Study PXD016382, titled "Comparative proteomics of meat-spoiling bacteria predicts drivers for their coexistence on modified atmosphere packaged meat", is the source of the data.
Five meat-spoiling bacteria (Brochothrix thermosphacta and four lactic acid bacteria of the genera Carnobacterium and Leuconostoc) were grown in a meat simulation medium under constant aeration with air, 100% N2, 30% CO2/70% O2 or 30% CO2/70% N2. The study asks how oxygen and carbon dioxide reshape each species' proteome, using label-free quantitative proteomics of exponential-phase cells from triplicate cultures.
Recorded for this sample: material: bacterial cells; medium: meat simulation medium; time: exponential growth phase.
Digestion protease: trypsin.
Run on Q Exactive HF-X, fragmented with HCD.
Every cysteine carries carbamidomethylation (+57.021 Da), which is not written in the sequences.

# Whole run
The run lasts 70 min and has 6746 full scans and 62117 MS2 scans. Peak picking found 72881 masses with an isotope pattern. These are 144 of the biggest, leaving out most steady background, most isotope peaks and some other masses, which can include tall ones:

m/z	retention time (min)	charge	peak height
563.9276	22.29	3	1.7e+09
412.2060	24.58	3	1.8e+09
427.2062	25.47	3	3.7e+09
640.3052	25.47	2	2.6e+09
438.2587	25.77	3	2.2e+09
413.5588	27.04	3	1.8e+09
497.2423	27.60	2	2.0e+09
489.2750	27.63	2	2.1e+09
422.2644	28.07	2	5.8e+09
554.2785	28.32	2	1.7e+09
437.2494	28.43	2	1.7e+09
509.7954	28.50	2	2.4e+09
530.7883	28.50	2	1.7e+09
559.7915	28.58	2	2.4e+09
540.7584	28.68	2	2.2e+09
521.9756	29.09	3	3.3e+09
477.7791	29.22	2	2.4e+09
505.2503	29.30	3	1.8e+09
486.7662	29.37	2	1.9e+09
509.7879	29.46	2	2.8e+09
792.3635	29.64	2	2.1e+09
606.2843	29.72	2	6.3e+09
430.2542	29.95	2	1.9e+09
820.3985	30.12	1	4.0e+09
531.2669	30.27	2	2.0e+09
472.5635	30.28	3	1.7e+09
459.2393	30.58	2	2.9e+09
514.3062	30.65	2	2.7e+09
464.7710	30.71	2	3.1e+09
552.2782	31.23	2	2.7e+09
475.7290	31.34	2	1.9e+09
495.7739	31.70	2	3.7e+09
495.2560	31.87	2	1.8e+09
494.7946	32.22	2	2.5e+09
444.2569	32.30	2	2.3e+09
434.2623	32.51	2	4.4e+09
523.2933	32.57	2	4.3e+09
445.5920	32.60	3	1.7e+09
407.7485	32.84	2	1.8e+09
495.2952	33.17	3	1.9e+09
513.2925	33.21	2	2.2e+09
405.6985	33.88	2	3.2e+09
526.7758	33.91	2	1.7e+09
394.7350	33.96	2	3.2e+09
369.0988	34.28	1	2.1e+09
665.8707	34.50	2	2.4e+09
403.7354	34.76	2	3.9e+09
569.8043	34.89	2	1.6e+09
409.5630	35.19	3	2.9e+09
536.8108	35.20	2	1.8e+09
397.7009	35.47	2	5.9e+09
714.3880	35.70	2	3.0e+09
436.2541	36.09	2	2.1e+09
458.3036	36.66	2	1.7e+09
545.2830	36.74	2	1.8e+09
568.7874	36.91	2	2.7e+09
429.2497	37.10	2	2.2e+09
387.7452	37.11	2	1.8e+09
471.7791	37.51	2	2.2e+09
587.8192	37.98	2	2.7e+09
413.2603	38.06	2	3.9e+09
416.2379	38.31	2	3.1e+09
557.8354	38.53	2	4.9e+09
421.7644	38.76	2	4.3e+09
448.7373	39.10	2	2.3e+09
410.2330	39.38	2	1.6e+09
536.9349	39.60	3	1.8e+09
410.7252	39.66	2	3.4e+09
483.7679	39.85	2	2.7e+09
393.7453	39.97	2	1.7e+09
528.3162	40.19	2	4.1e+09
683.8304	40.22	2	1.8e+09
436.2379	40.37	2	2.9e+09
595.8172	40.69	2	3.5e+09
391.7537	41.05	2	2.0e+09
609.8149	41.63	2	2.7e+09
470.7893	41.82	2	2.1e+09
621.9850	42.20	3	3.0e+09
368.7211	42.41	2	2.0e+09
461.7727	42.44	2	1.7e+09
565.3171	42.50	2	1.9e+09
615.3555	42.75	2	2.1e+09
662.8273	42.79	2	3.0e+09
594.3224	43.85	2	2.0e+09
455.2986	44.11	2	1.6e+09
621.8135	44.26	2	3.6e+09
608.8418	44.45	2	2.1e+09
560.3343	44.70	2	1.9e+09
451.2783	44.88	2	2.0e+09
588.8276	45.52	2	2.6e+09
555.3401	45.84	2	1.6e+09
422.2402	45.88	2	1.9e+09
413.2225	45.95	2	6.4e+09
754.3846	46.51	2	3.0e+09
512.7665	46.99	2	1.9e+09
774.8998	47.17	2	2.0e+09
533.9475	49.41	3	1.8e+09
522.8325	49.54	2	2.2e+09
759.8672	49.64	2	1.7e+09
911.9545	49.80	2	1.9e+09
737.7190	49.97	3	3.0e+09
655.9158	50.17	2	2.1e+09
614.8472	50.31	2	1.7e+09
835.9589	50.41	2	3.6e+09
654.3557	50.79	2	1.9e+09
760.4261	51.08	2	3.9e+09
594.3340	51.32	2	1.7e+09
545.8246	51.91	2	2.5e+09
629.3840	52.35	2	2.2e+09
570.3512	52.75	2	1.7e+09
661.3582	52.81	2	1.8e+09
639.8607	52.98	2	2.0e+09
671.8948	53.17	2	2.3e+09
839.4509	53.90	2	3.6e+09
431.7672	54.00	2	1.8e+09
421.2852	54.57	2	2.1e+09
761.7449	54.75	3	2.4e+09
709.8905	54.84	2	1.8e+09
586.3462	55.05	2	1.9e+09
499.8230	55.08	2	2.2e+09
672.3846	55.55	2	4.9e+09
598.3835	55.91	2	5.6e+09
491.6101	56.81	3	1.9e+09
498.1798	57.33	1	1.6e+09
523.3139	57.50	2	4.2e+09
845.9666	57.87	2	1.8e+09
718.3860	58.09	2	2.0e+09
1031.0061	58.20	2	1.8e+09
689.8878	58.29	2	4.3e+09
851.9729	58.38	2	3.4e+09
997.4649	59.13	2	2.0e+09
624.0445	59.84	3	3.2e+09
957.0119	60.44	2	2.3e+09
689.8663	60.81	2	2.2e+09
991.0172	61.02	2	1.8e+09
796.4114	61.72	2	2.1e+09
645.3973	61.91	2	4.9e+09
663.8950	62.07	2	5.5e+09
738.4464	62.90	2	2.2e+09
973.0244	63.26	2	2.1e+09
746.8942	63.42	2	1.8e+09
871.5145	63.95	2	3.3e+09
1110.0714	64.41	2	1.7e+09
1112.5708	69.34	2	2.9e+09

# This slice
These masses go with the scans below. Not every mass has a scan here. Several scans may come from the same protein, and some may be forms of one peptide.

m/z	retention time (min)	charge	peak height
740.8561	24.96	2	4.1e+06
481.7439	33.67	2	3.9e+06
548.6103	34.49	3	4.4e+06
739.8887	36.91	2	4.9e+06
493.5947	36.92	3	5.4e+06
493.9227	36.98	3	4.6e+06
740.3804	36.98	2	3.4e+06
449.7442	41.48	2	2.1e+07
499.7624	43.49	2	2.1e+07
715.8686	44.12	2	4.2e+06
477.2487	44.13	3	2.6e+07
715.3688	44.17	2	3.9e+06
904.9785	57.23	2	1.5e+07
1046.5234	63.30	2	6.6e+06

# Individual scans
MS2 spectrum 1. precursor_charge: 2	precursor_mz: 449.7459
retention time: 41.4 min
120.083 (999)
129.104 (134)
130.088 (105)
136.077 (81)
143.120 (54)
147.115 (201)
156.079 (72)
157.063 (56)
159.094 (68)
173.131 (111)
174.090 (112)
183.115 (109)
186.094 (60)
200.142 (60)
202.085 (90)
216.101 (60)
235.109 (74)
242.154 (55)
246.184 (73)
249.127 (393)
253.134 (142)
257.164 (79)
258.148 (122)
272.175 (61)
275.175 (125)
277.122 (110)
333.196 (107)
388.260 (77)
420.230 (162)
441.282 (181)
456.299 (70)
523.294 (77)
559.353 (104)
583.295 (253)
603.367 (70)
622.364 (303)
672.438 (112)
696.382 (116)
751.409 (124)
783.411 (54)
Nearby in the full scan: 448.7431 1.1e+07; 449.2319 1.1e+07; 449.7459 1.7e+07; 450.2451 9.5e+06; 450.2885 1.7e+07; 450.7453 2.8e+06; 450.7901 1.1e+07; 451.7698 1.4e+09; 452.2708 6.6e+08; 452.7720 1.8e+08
Possible identities: {"FESFIQK": "90%"}
Source protein: Class I SAM-dependent rRNA methyltransferase (CKN69_12865, A0A2R8A2A3)
Labelled peaks:
120.083 (999) imm(F)
129.104 (134) y1-H2O+
130.088 (105) y1-NH3+
136.077 (81) unknown
143.120 (54) unknown
147.115 (201) y1+
156.079 (72) unknown
157.063 (56) unknown
159.094 (68) unknown
173.131 (111) unknown
174.090 (112) unknown
183.115 (109) unknown
186.094 (60) unknown
200.142 (60) unknown
202.085 (90) unknown
216.101 (60) unknown
235.109 (74) internal SF
242.154 (55) internal IQ
246.184 (73) unknown
249.127 (393) a2+
253.134 (142) unknown
257.164 (79) y2-H2O+
258.148 (122) y2-NH3+
272.175 (61) unknown
275.175 (125) y2+
277.122 (110) b2+
333.196 (107) unknown
388.260 (77) y3+
420.230 (162) unknown
441.282 (181) unknown
456.299 (70) unknown
523.294 (77) unknown
559.353 (104) unknown
583.295 (253) unknown
603.367 (70) unknown
622.364 (303) y5+
672.438 (112) unknown
696.382 (116) unknown
751.409 (124) y6+
783.411 (54) unknown
Likely interfering peptide: NSLYSWK (2+, m/z 449.23): b2+ (202.09), y2+ (333.20), y3+ (420.23), y4+ (583.30), y5+ (696.38), y6+ (783.41)

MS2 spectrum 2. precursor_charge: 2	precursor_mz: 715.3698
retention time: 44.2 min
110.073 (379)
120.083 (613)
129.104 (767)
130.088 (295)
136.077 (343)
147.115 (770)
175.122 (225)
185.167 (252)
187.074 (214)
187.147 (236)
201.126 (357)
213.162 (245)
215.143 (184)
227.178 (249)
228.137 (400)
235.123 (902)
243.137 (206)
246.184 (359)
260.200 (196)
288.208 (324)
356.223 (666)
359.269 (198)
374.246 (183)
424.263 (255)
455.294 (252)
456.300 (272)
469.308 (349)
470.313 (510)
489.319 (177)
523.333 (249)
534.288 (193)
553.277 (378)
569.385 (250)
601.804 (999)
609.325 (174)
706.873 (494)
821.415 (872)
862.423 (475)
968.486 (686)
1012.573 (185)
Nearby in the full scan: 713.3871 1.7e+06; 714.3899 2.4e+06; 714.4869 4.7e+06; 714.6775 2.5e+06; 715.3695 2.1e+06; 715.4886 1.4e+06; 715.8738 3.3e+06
Possible identities: {"LNPHFPEGDYLK": "99%"}
Source protein: Class I SAM-dependent rRNA methyltransferase (CKN69_12865, A0A2R8A2A3)
Labelled peaks:
110.073 (379) imm(H)
120.083 (613) imm(F)
129.104 (767) y1-H2O+
130.088 (295) y1-NH3+
136.077 (343) imm(Y)
147.115 (770) y1+
175.122 (225) unknown
185.167 (252) unknown
187.074 (214) unknown
187.147 (236) unknown
201.126 (357) unknown
213.162 (245) unknown
215.143 (184) unknown
227.178 (249) unknown
228.137 (400) b2+
235.123 (902) unknown
243.137 (206) unknown
246.184 (359) unknown
260.200 (196) y2+
288.208 (324) unknown
356.223 (666) unknown
359.269 (198) unknown
374.246 (183) unknown
424.263 (255) unknown
455.294 (252) unknown
456.300 (272) unknown
469.308 (349) unknown
470.313 (510) unknown
489.319 (177) unknown
523.333 (249) unknown
534.288 (193) unknown
553.277 (378) y9++
569.385 (250) unknown
601.804 (999) y10++
609.325 (174) b5+
706.873 (494) unknown
821.415 (872) y7+
862.423 (475) unknown
968.486 (686) y8+
1012.573 (185) unknown

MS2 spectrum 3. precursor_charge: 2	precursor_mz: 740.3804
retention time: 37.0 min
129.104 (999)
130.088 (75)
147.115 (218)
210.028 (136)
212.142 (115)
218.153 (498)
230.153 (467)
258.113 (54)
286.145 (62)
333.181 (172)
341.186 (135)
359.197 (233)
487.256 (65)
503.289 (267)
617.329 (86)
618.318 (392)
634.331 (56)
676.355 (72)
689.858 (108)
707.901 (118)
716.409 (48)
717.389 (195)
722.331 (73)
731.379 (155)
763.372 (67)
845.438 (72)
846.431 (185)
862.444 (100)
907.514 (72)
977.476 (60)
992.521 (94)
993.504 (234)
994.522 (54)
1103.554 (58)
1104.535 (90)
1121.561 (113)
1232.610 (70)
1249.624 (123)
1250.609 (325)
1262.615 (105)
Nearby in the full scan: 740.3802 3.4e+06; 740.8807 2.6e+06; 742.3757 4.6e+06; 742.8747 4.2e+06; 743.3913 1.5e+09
Possible identities: {"TKEQFEVN(deam)GIDAK": "99%"}
Source protein: Class I SAM-dependent rRNA methyltransferase (CKN69_12865, A0A2R8A2A3)
Labelled peaks:
129.104 (999) y1-H2O+
130.088 (75) y1-NH3+
147.115 (218) y1+
210.028 (136) unknown
212.142 (115) b2-H2O+
218.153 (498) y2+
230.153 (467) b2+
258.113 (54) internal EQ
286.145 (62) internal N(deam)GI
333.181 (172) y3+
341.186 (135) b3-H2O+
359.197 (233) b3+
487.256 (65) b4+
503.289 (267) y5+
617.329 (86) unknown
618.318 (392) y6+
634.331 (56) b5+
676.355 (72) unknown
689.858 (108) y12++
707.901 (118) unknown
716.409 (48) unknown
717.389 (195) y7+
722.331 (73) unknown
731.379 (155) parent-H2O++
763.372 (67) b6+
845.438 (72) unknown
846.431 (185) y8+
862.444 (100) b7+
907.514 (72) unknown
977.476 (60) b8+
992.521 (94) unknown
993.504 (234) y9+
994.522 (54) unknown
1103.554 (58) y10-H2O+
1104.535 (90) y10-NH3+
1121.561 (113) y10+
1232.610 (70) unknown
1249.624 (123) unknown
1250.609 (325) y11+
1262.615 (105) b11+

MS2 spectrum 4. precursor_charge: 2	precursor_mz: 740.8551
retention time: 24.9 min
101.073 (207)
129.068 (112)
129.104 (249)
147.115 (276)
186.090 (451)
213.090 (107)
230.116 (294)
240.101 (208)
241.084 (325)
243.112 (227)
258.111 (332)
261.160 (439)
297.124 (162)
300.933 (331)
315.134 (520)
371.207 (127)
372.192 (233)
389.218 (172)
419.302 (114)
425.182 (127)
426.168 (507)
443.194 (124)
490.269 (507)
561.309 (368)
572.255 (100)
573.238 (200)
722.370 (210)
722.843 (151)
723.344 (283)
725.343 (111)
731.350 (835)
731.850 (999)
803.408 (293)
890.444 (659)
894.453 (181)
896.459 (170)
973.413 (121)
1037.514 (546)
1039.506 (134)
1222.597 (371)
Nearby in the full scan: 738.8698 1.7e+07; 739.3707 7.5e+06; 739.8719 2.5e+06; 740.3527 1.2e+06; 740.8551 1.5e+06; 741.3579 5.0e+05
Possible identities: {"QEGQFSNQATQNK as its M+1 isotope": "99%"}
Source protein: WxL domain-containing protein (CKN69_03075, A0A2R8A4H6)
Labelled peaks:
101.073 (207) a1+
129.068 (112) unknown
129.104 (249) y1-H2O+
147.115 (276) y1+
186.090 (451) internal GQ
213.090 (107) unknown
230.116 (294) a2+
240.101 (208) b2-H2O+
241.084 (325) b2-NH3+
243.112 (227) internal NQ
258.111 (332) b2+
261.160 (439) y2+
297.124 (162) b3-H2O+
300.933 (331) unknown
315.134 (520) b3+
371.207 (127) y3-H2O+
372.192 (233) y3-NH3+
389.218 (172) y3+
419.302 (114) unknown
425.182 (127) b4-H2O+
426.168 (507) b4-NH3+
443.194 (124) b4+
490.269 (507) y4+
561.309 (368) y5+
572.255 (100) b5-H2O+
573.238 (200) b5-NH3+
722.370 (210) unknown
722.843 (151) unknown
723.344 (283) unknown
725.343 (111) unknown
731.350 (835) parent-H2O++
731.850 (999) parent-H2O++ isotope
803.408 (293) y7+
890.444 (659) y8+
894.453 (181) unknown
896.459 (170) unknown
973.413 (121) b9-NH3+
1037.514 (546) y9+
1039.506 (134) unknown
1222.597 (371) y11+

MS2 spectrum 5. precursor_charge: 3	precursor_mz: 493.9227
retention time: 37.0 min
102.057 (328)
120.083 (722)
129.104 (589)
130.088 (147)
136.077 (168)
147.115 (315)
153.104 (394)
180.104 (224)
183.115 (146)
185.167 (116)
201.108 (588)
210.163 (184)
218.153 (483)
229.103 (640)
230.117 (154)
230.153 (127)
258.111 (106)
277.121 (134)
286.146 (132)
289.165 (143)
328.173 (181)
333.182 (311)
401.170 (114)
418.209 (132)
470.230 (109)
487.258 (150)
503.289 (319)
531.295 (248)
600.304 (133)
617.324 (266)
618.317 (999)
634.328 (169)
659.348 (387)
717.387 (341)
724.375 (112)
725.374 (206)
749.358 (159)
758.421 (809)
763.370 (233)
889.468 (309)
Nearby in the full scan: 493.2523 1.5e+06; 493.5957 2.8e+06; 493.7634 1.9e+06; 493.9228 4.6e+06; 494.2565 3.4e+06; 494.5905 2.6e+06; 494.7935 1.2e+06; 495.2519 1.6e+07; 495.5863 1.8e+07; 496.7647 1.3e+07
The same neutral mass as scan 3, in a different charge state and at about the same time. Shared peaks include that scan's b5+, b6+, y1+, y2+, y3+, y5+, y6+ and y7+.
Possible identities: {"TKEQFEVN(deam)GIDAK": "99%"}
Source protein: Class I SAM-dependent rRNA methyltransferase (CKN69_12865, A0A2R8A2A3)
Labelled peaks:
102.057 (328) imm(E)
120.083 (722) imm(F)
129.104 (589) y1-H2O+
130.088 (147) y1-NH3+
136.077 (168) unknown
147.115 (315) y1+
153.104 (394) unknown
180.104 (224) b3++
183.115 (146) unknown
185.167 (116) unknown
201.108 (588) unknown
210.163 (184) unknown
218.153 (483) y2+
229.103 (640) unknown
230.117 (154) unknown
230.153 (127) b2+
258.111 (106) unknown
277.121 (134) unknown
286.146 (132) internal N(deam)GI
289.165 (143) unknown
328.173 (181) unknown
333.182 (311) y3+
401.170 (114) internal EVN(deam)G
418.209 (132) unknown
470.230 (109) b4-NH3+
487.258 (150) b4+
503.289 (319) y5+
531.295 (248) unknown
600.304 (133) y6-H2O+
617.324 (266) unknown
618.317 (999) y6+
634.328 (169) b5+
659.348 (387) unknown
717.387 (341) y7+
724.375 (112) unknown
725.374 (206) unknown
749.358 (159) unknown
758.421 (809) unknown
763.370 (233) b6+
889.468 (309) unknown

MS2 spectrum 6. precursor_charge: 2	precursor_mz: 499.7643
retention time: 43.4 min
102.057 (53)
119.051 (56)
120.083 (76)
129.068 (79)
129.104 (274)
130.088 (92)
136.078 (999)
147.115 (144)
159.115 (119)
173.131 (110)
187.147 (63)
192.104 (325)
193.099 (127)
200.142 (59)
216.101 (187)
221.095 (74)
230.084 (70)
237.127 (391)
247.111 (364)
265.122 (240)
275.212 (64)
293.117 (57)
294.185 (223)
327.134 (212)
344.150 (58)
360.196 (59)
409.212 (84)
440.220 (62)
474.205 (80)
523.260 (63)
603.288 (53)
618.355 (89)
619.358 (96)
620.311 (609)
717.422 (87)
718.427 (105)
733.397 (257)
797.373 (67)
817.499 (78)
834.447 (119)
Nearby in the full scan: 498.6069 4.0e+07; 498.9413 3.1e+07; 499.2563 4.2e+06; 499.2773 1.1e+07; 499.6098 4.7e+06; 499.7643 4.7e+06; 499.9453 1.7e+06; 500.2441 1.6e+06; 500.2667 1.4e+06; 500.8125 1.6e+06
Possible identities: {"YTLPNDFK as its M+1 isotope": "99%"}
Source protein: Class I SAM-dependent rRNA methyltransferase (CKN69_12865, A0A2R8A2A3)
Labelled peaks:
102.057 (53) unknown
119.051 (56) unknown
120.083 (76) imm(F)
129.068 (79) unknown
129.104 (274) y1-H2O+
130.088 (92) y1-NH3+
136.078 (999) imm(Y)
147.115 (144) y1+
159.115 (119) unknown
173.131 (110) unknown
187.147 (63) unknown
192.104 (325) unknown
193.099 (127) unknown
200.142 (59) unknown
216.101 (187) unknown
221.095 (74) unknown
230.084 (70) unknown
237.127 (391) a2+
247.111 (364) b2-H2O+
265.122 (240) b2+
275.212 (64) unknown
293.117 (57) unknown
294.185 (223) y2+
327.134 (212) internal PND
344.150 (58) unknown
360.196 (59) b3-H2O+
409.212 (84) y3+
440.220 (62) internal LPND
474.205 (80) internal PNDF
523.260 (63) y4+
603.288 (53) y5-NH3+
618.355 (89) unknown
619.358 (96) unknown
620.311 (609) y5+
717.422 (87) unknown
718.427 (105) unknown
733.397 (257) y6+
797.373 (67) unknown
817.499 (78) unknown
834.447 (119) y7+

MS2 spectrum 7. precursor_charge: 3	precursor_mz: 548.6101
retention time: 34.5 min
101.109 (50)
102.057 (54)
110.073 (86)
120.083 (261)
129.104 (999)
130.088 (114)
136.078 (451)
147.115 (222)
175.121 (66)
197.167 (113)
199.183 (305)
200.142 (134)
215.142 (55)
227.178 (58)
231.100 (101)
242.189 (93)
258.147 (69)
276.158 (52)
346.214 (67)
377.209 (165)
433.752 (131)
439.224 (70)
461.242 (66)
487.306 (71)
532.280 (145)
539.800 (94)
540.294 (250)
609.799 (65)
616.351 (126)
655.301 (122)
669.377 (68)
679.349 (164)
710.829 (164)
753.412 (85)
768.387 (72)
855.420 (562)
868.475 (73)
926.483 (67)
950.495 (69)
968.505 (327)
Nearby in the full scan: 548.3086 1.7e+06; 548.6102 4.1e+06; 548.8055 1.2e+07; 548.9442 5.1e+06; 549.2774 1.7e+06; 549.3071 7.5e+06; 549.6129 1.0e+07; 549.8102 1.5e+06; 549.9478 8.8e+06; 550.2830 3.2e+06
Possible identities: {"ITNKDETYFADAQK": "90%"}
Source protein: WxL domain-containing protein (CKN69_03075, A0A2R8A4H6)
Labelled peaks:
101.109 (50) imm(K)
102.057 (54) imm(E)
110.073 (86) unknown
120.083 (261) imm(F)
129.104 (999) y1-H2O+
130.088 (114) y1-NH3+
136.078 (451) imm(Y)
147.115 (222) y1+
175.121 (66) unknown
197.167 (113) unknown
199.183 (305) unknown
200.142 (134) unknown
215.142 (55) b2+
227.178 (58) unknown
231.100 (101) unknown
242.189 (93) unknown
258.147 (69) y2-NH3+
276.158 (52) unknown
346.214 (67) y3+
377.209 (165) unknown
433.752 (131) unknown
439.224 (70) unknown
461.242 (66) y4+
487.306 (71) unknown
532.280 (145) y5+
539.800 (94) unknown
540.294 (250) unknown
609.799 (65) unknown
616.351 (126) unknown
655.301 (122) unknown
669.377 (68) unknown
679.349 (164) y6+
710.829 (164) unknown
753.412 (85) unknown
768.387 (72) unknown
855.420 (562) unknown
868.475 (73) unknown
926.483 (67) unknown
950.495 (69) unknown
968.505 (327) unknown
Likely interfering peptide: KLSISEYEK (2+, m/z 548.81): b2+ (242.19), y2+ (276.16), y3+ (439.22), y5+ (655.30), y6+ (768.39), y7+ (855.42), b8+ (950.50), y8+ (968.51)

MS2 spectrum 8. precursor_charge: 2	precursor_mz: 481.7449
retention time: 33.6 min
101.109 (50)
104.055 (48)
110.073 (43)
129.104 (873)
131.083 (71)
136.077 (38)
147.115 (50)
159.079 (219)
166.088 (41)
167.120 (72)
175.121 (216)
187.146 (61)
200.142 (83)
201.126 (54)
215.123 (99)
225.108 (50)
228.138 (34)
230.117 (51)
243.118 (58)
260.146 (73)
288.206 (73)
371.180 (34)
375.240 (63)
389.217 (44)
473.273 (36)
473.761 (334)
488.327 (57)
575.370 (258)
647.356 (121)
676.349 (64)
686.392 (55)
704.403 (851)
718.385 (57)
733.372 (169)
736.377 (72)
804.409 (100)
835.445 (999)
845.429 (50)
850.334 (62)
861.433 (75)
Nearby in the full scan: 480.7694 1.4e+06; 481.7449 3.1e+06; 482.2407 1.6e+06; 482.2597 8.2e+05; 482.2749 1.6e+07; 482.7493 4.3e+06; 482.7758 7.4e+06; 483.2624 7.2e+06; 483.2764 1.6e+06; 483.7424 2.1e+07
Possible identities: {"TGAGTWVDR": "99%"}
Source protein: WxL domain-containing protein (CKN69_03075, A0A2R8A4H6)
Labelled peaks:
101.109 (50) unknown
104.055 (48) unknown
110.073 (43) unknown
129.104 (873) unknown
131.083 (71) a2+
136.077 (38) unknown
147.115 (50) unknown
159.079 (219) b2+
166.088 (41) unknown
167.120 (72) unknown
175.121 (216) y1+
187.146 (61) unknown
200.142 (83) unknown
201.126 (54) unknown
215.123 (99) unknown
225.108 (50) unknown
228.138 (34) unknown
230.117 (51) b3+
243.118 (58) unknown
260.146 (73) unknown
288.206 (73) unknown
371.180 (34) unknown
375.240 (63) unknown
389.217 (44) y3+
473.273 (36) unknown
473.761 (334) unknown
488.327 (57) unknown
575.370 (258) unknown
647.356 (121) unknown
676.349 (64) y5+
686.392 (55) unknown
704.403 (851) unknown
718.385 (57) unknown
733.372 (169) y6+
736.377 (72) unknown
804.409 (100) y7+
835.445 (999) unknown
845.429 (50) unknown
850.334 (62) unknown
861.433 (75) y8+
Likely interfering peptide: KMESLSIR (2+, m/z 482.28): b2+ (260.15), y2+ (288.21), y3+ (375.24), y4+ (488.33), y6+ (704.40), y7+ (835.45)

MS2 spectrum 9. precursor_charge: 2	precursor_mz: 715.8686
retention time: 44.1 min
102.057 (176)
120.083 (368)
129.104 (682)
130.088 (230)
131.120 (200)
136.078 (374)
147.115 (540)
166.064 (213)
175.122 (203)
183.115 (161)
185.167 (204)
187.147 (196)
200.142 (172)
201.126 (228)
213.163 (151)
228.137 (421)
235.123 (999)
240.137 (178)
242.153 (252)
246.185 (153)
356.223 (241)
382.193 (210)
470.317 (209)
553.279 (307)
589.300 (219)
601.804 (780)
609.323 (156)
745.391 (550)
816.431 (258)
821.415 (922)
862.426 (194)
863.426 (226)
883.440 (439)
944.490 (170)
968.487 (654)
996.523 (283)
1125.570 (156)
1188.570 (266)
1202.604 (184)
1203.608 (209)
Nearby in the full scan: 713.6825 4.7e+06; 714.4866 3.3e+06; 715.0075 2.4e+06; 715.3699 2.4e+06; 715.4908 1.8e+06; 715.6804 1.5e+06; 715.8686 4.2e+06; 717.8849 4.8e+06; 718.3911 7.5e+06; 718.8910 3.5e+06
Possible identities: {"LNPHFPEGDYLK as its M+1 isotope": "90%"}
Source protein: Class I SAM-dependent rRNA methyltransferase (CKN69_12865, A0A2R8A2A3)
Labelled peaks:
102.057 (176) imm(E)
120.083 (368) imm(F)
129.104 (682) y1-H2O+
130.088 (230) y1-NH3+
131.120 (200) unknown
136.078 (374) imm(Y)
147.115 (540) y1+
166.064 (213) unknown
175.122 (203) unknown
183.115 (161) unknown
185.167 (204) unknown
187.147 (196) unknown
200.142 (172) a2+
201.126 (228) unknown
213.163 (151) unknown
228.137 (421) b2+
235.123 (999) internal PH
240.137 (178) unknown
242.153 (252) unknown
246.185 (153) unknown
356.223 (241) unknown
382.193 (210) internal PHF
470.317 (209) unknown
553.279 (307) y9++
589.300 (219) unknown
601.804 (780) y10++
609.323 (156) b5+
745.391 (550) unknown
816.431 (258) unknown
821.415 (922) y7+
862.426 (194) unknown
863.426 (226) unknown
883.440 (439) unknown
944.490 (170) unknown
968.487 (654) y8+
996.523 (283) unknown
1125.570 (156) unknown
1188.570 (266) unknown
1202.604 (184) y10+
1203.608 (209) y10+ isotope

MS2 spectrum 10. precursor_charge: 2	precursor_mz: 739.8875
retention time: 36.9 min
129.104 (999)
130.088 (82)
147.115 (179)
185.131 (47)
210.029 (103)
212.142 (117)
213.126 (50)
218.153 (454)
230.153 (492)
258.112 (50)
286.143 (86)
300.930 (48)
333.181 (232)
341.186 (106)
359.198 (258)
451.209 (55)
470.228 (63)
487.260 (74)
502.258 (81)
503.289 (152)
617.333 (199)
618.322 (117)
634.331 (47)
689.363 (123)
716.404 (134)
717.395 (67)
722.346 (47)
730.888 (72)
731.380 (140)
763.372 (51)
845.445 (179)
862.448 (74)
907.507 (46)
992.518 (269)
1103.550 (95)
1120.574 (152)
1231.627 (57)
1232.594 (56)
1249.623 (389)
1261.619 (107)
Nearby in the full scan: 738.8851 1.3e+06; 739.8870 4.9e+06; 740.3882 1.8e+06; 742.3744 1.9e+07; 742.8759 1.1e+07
Compared with scan 3, this peptide measures about 0.99 Da lighter. The peaks in common include scan 3's b4+, b5+, b6+, b7+, y1+, y2+, y3+ and y5+. Shifted by that mass: scan 3's b11+ to 1261.62, y6+ to 617.33, y7+ to 716.40, y8+ to 845.45, y9+ to 992.52.
Possible identities: {"TKEQFEVNGIDAK": "99%"}
Source protein: Class I SAM-dependent rRNA methyltransferase (CKN69_12865, A0A2R8A2A3)
Labelled peaks:
129.104 (999) y1-H2O+
130.088 (82) y1-NH3+
147.115 (179) y1+
185.131 (47) unknown
210.029 (103) unknown
212.142 (117) b2-H2O+
213.126 (50) b2-NH3+
218.153 (454) y2+
230.153 (492) b2+
258.112 (50) internal EQ
286.143 (86) internal GID
300.930 (48) unknown
333.181 (232) y3+
341.186 (106) b3-H2O+
359.198 (258) b3+
451.209 (55) unknown
470.228 (63) b4-NH3+
487.260 (74) b4+
502.258 (81) unknown
503.289 (152) y5+
617.333 (199) y6+
618.322 (117) unknown
634.331 (47) b5+
689.363 (123) y12++
716.404 (134) y7+
717.395 (67) unknown
722.346 (47) unknown
730.888 (72) parent-H2O++
731.380 (140) parent-NH3++
763.372 (51) b6+
845.445 (179) y8+
862.448 (74) b7+
907.507 (46) unknown
992.518 (269) y9+
1103.550 (95) y10-NH3+
1120.574 (152) y10+
1231.627 (57) unknown
1232.594 (56) y11-NH3+
1249.623 (389) y11+
1261.619 (107) b11+

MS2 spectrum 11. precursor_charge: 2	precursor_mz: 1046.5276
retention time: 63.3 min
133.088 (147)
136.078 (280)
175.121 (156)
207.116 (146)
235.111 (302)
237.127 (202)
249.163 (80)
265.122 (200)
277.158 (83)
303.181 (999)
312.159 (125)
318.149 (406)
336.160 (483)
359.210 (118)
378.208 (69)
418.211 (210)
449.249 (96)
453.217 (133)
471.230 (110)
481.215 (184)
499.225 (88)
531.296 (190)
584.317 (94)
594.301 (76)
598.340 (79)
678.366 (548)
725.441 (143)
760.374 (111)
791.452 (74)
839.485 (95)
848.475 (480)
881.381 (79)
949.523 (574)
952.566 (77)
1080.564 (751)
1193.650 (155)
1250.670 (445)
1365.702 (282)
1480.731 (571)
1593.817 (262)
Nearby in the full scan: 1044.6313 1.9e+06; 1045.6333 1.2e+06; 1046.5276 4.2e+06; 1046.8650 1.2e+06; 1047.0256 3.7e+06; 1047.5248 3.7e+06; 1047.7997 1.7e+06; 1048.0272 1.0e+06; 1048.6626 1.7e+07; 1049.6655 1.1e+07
Possible identities: {"YATYLDDGLMTGIFLDQR": "90%"}
Source protein: Class I SAM-dependent rRNA methyltransferase (CKN69_12865, A0A2R8A2A3)
Labelled peaks:
133.088 (147) unknown
136.078 (280) imm(Y)
175.121 (156) y1+
207.116 (146) a2+
235.111 (302) b2+
237.127 (202) internal TY-CO
249.163 (80) internal YL-CO
265.122 (200) internal TY
277.158 (83) internal YL
303.181 (999) y2+
312.159 (125) unknown
318.149 (406) b3-H2O+
336.160 (483) b3+
359.210 (118) unknown
378.208 (69) internal TYL
418.211 (210) y3+
449.249 (96) internal ATYL
453.217 (133) unknown
471.230 (110) a4+
481.215 (184) b4-H2O+
499.225 (88) b4+
531.296 (190) y4+
584.317 (94) unknown
594.301 (76) b5-H2O+
598.340 (79) unknown
678.366 (548) y5+
725.441 (143) unknown
760.374 (111) unknown
791.452 (74) y6+
839.485 (95) unknown
848.475 (480) y7+
881.381 (79) b8-H2O+
949.523 (574) y8+
952.566 (77) unknown
1080.564 (751) y9+
1193.650 (155) y10+
1250.670 (445) y11+
1365.702 (282) y12+
1480.731 (571) y13+
1593.817 (262) y14+

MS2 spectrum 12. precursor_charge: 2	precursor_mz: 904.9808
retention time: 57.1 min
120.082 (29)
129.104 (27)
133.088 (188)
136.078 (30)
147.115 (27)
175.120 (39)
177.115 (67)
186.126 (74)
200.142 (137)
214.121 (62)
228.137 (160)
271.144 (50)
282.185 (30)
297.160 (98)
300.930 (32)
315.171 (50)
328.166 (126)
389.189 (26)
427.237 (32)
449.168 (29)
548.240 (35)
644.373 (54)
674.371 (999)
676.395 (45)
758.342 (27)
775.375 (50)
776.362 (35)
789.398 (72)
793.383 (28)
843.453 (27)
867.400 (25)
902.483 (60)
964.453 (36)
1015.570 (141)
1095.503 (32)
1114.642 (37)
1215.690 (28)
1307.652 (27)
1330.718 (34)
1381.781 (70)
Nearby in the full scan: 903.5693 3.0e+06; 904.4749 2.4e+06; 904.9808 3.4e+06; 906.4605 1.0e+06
Possible identities: {"NLSYDTVIIDPPSFAR as its M+1 isotope": "99%"}
Source protein: Class I SAM-dependent rRNA methyltransferase (CKN69_12865, A0A2R8A2A3)
Labelled peaks:
120.082 (29) imm(F)
129.104 (27) unknown
133.088 (188) unknown
136.078 (30) imm(Y)
147.115 (27) unknown
175.120 (39) y1+
177.115 (67) unknown
186.126 (74) unknown
200.142 (137) a2+
214.121 (62) unknown
228.137 (160) b2+
271.144 (50) unknown
282.185 (30) unknown
297.160 (98) b3-H2O+
300.930 (32) unknown
315.171 (50) b3+
328.166 (126) unknown
389.189 (26) unknown
427.237 (32) unknown
449.168 (29) unknown
548.240 (35) unknown
644.373 (54) unknown
674.371 (999) y6+
676.395 (45) unknown
758.342 (27) unknown
775.375 (50) b7-H2O+
776.362 (35) b7-NH3+
789.398 (72) y7+
793.383 (28) b7+
843.453 (27) unknown
867.400 (25) unknown
902.483 (60) y8+
964.453 (36) unknown
1015.570 (141) y9+
1095.503 (32) unknown
1114.642 (37) y10+
1215.690 (28) y11+
1307.652 (27) unknown
1330.718 (34) y12+
1381.781 (70) unknown

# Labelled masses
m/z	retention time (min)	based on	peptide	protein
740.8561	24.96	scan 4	QEGQFSNQATQNK as its M+1 isotope	WxL domain-containing protein (A0A2R8A4H6)
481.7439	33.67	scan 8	TGAGTWVDR	WxL domain-containing protein (A0A2R8A4H6)
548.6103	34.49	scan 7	ITNKDETYFADAQK	WxL domain-containing protein (A0A2R8A4H6)
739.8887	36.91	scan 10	TKEQFEVNGIDAK	Class I SAM-dependent rRNA methyltransferase (A0A2R8A2A3)
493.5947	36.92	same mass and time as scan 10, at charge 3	TKEQFEVNGIDAK	Class I SAM-dependent rRNA methyltransferase (A0A2R8A2A3)
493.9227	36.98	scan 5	TKEQFEVN(deam)GIDAK	Class I SAM-dependent rRNA methyltransferase (A0A2R8A2A3)
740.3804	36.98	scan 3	TKEQFEVN(deam)GIDAK	Class I SAM-dependent rRNA methyltransferase (A0A2R8A2A3)
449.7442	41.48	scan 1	FESFIQK	Class I SAM-dependent rRNA methyltransferase (A0A2R8A2A3)
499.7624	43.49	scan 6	YTLPNDFK as its M+1 isotope	Class I SAM-dependent rRNA methyltransferase (A0A2R8A2A3)
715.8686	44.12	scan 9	LNPHFPEGDYLK as its M+1 isotope	Class I SAM-dependent rRNA methyltransferase (A0A2R8A2A3)
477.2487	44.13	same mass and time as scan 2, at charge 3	LNPHFPEGDYLK	Class I SAM-dependent rRNA methyltransferase (A0A2R8A2A3)
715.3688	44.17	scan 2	LNPHFPEGDYLK	Class I SAM-dependent rRNA methyltransferase (A0A2R8A2A3)
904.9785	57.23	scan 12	NLSYDTVIIDPPSFAR as its M+1 isotope	Class I SAM-dependent rRNA methyltransferase (A0A2R8A2A3)
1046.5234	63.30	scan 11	YATYLDDGLMTGIFLDQR	Class I SAM-dependent rRNA methyltransferase (A0A2R8A2A3)

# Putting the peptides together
- Scans 1, 2, 3, 5, 6, 9, 10, 11 and 12: 6 peptides of Class I SAM-dependent rRNA methyltransferase (CKN69_12865, A0A2R8A2A3). These scans cover residues 187-204, 255-267, 287-302, 345-351 and 366-385 of its 392 residues.
- Scans 4, 7 and 8: 3 peptides of WxL domain-containing protein (CKN69_03075, A0A2R8A4H6). These scans cover residues 94-107, 136-148 and 195-203 of its 262 residues.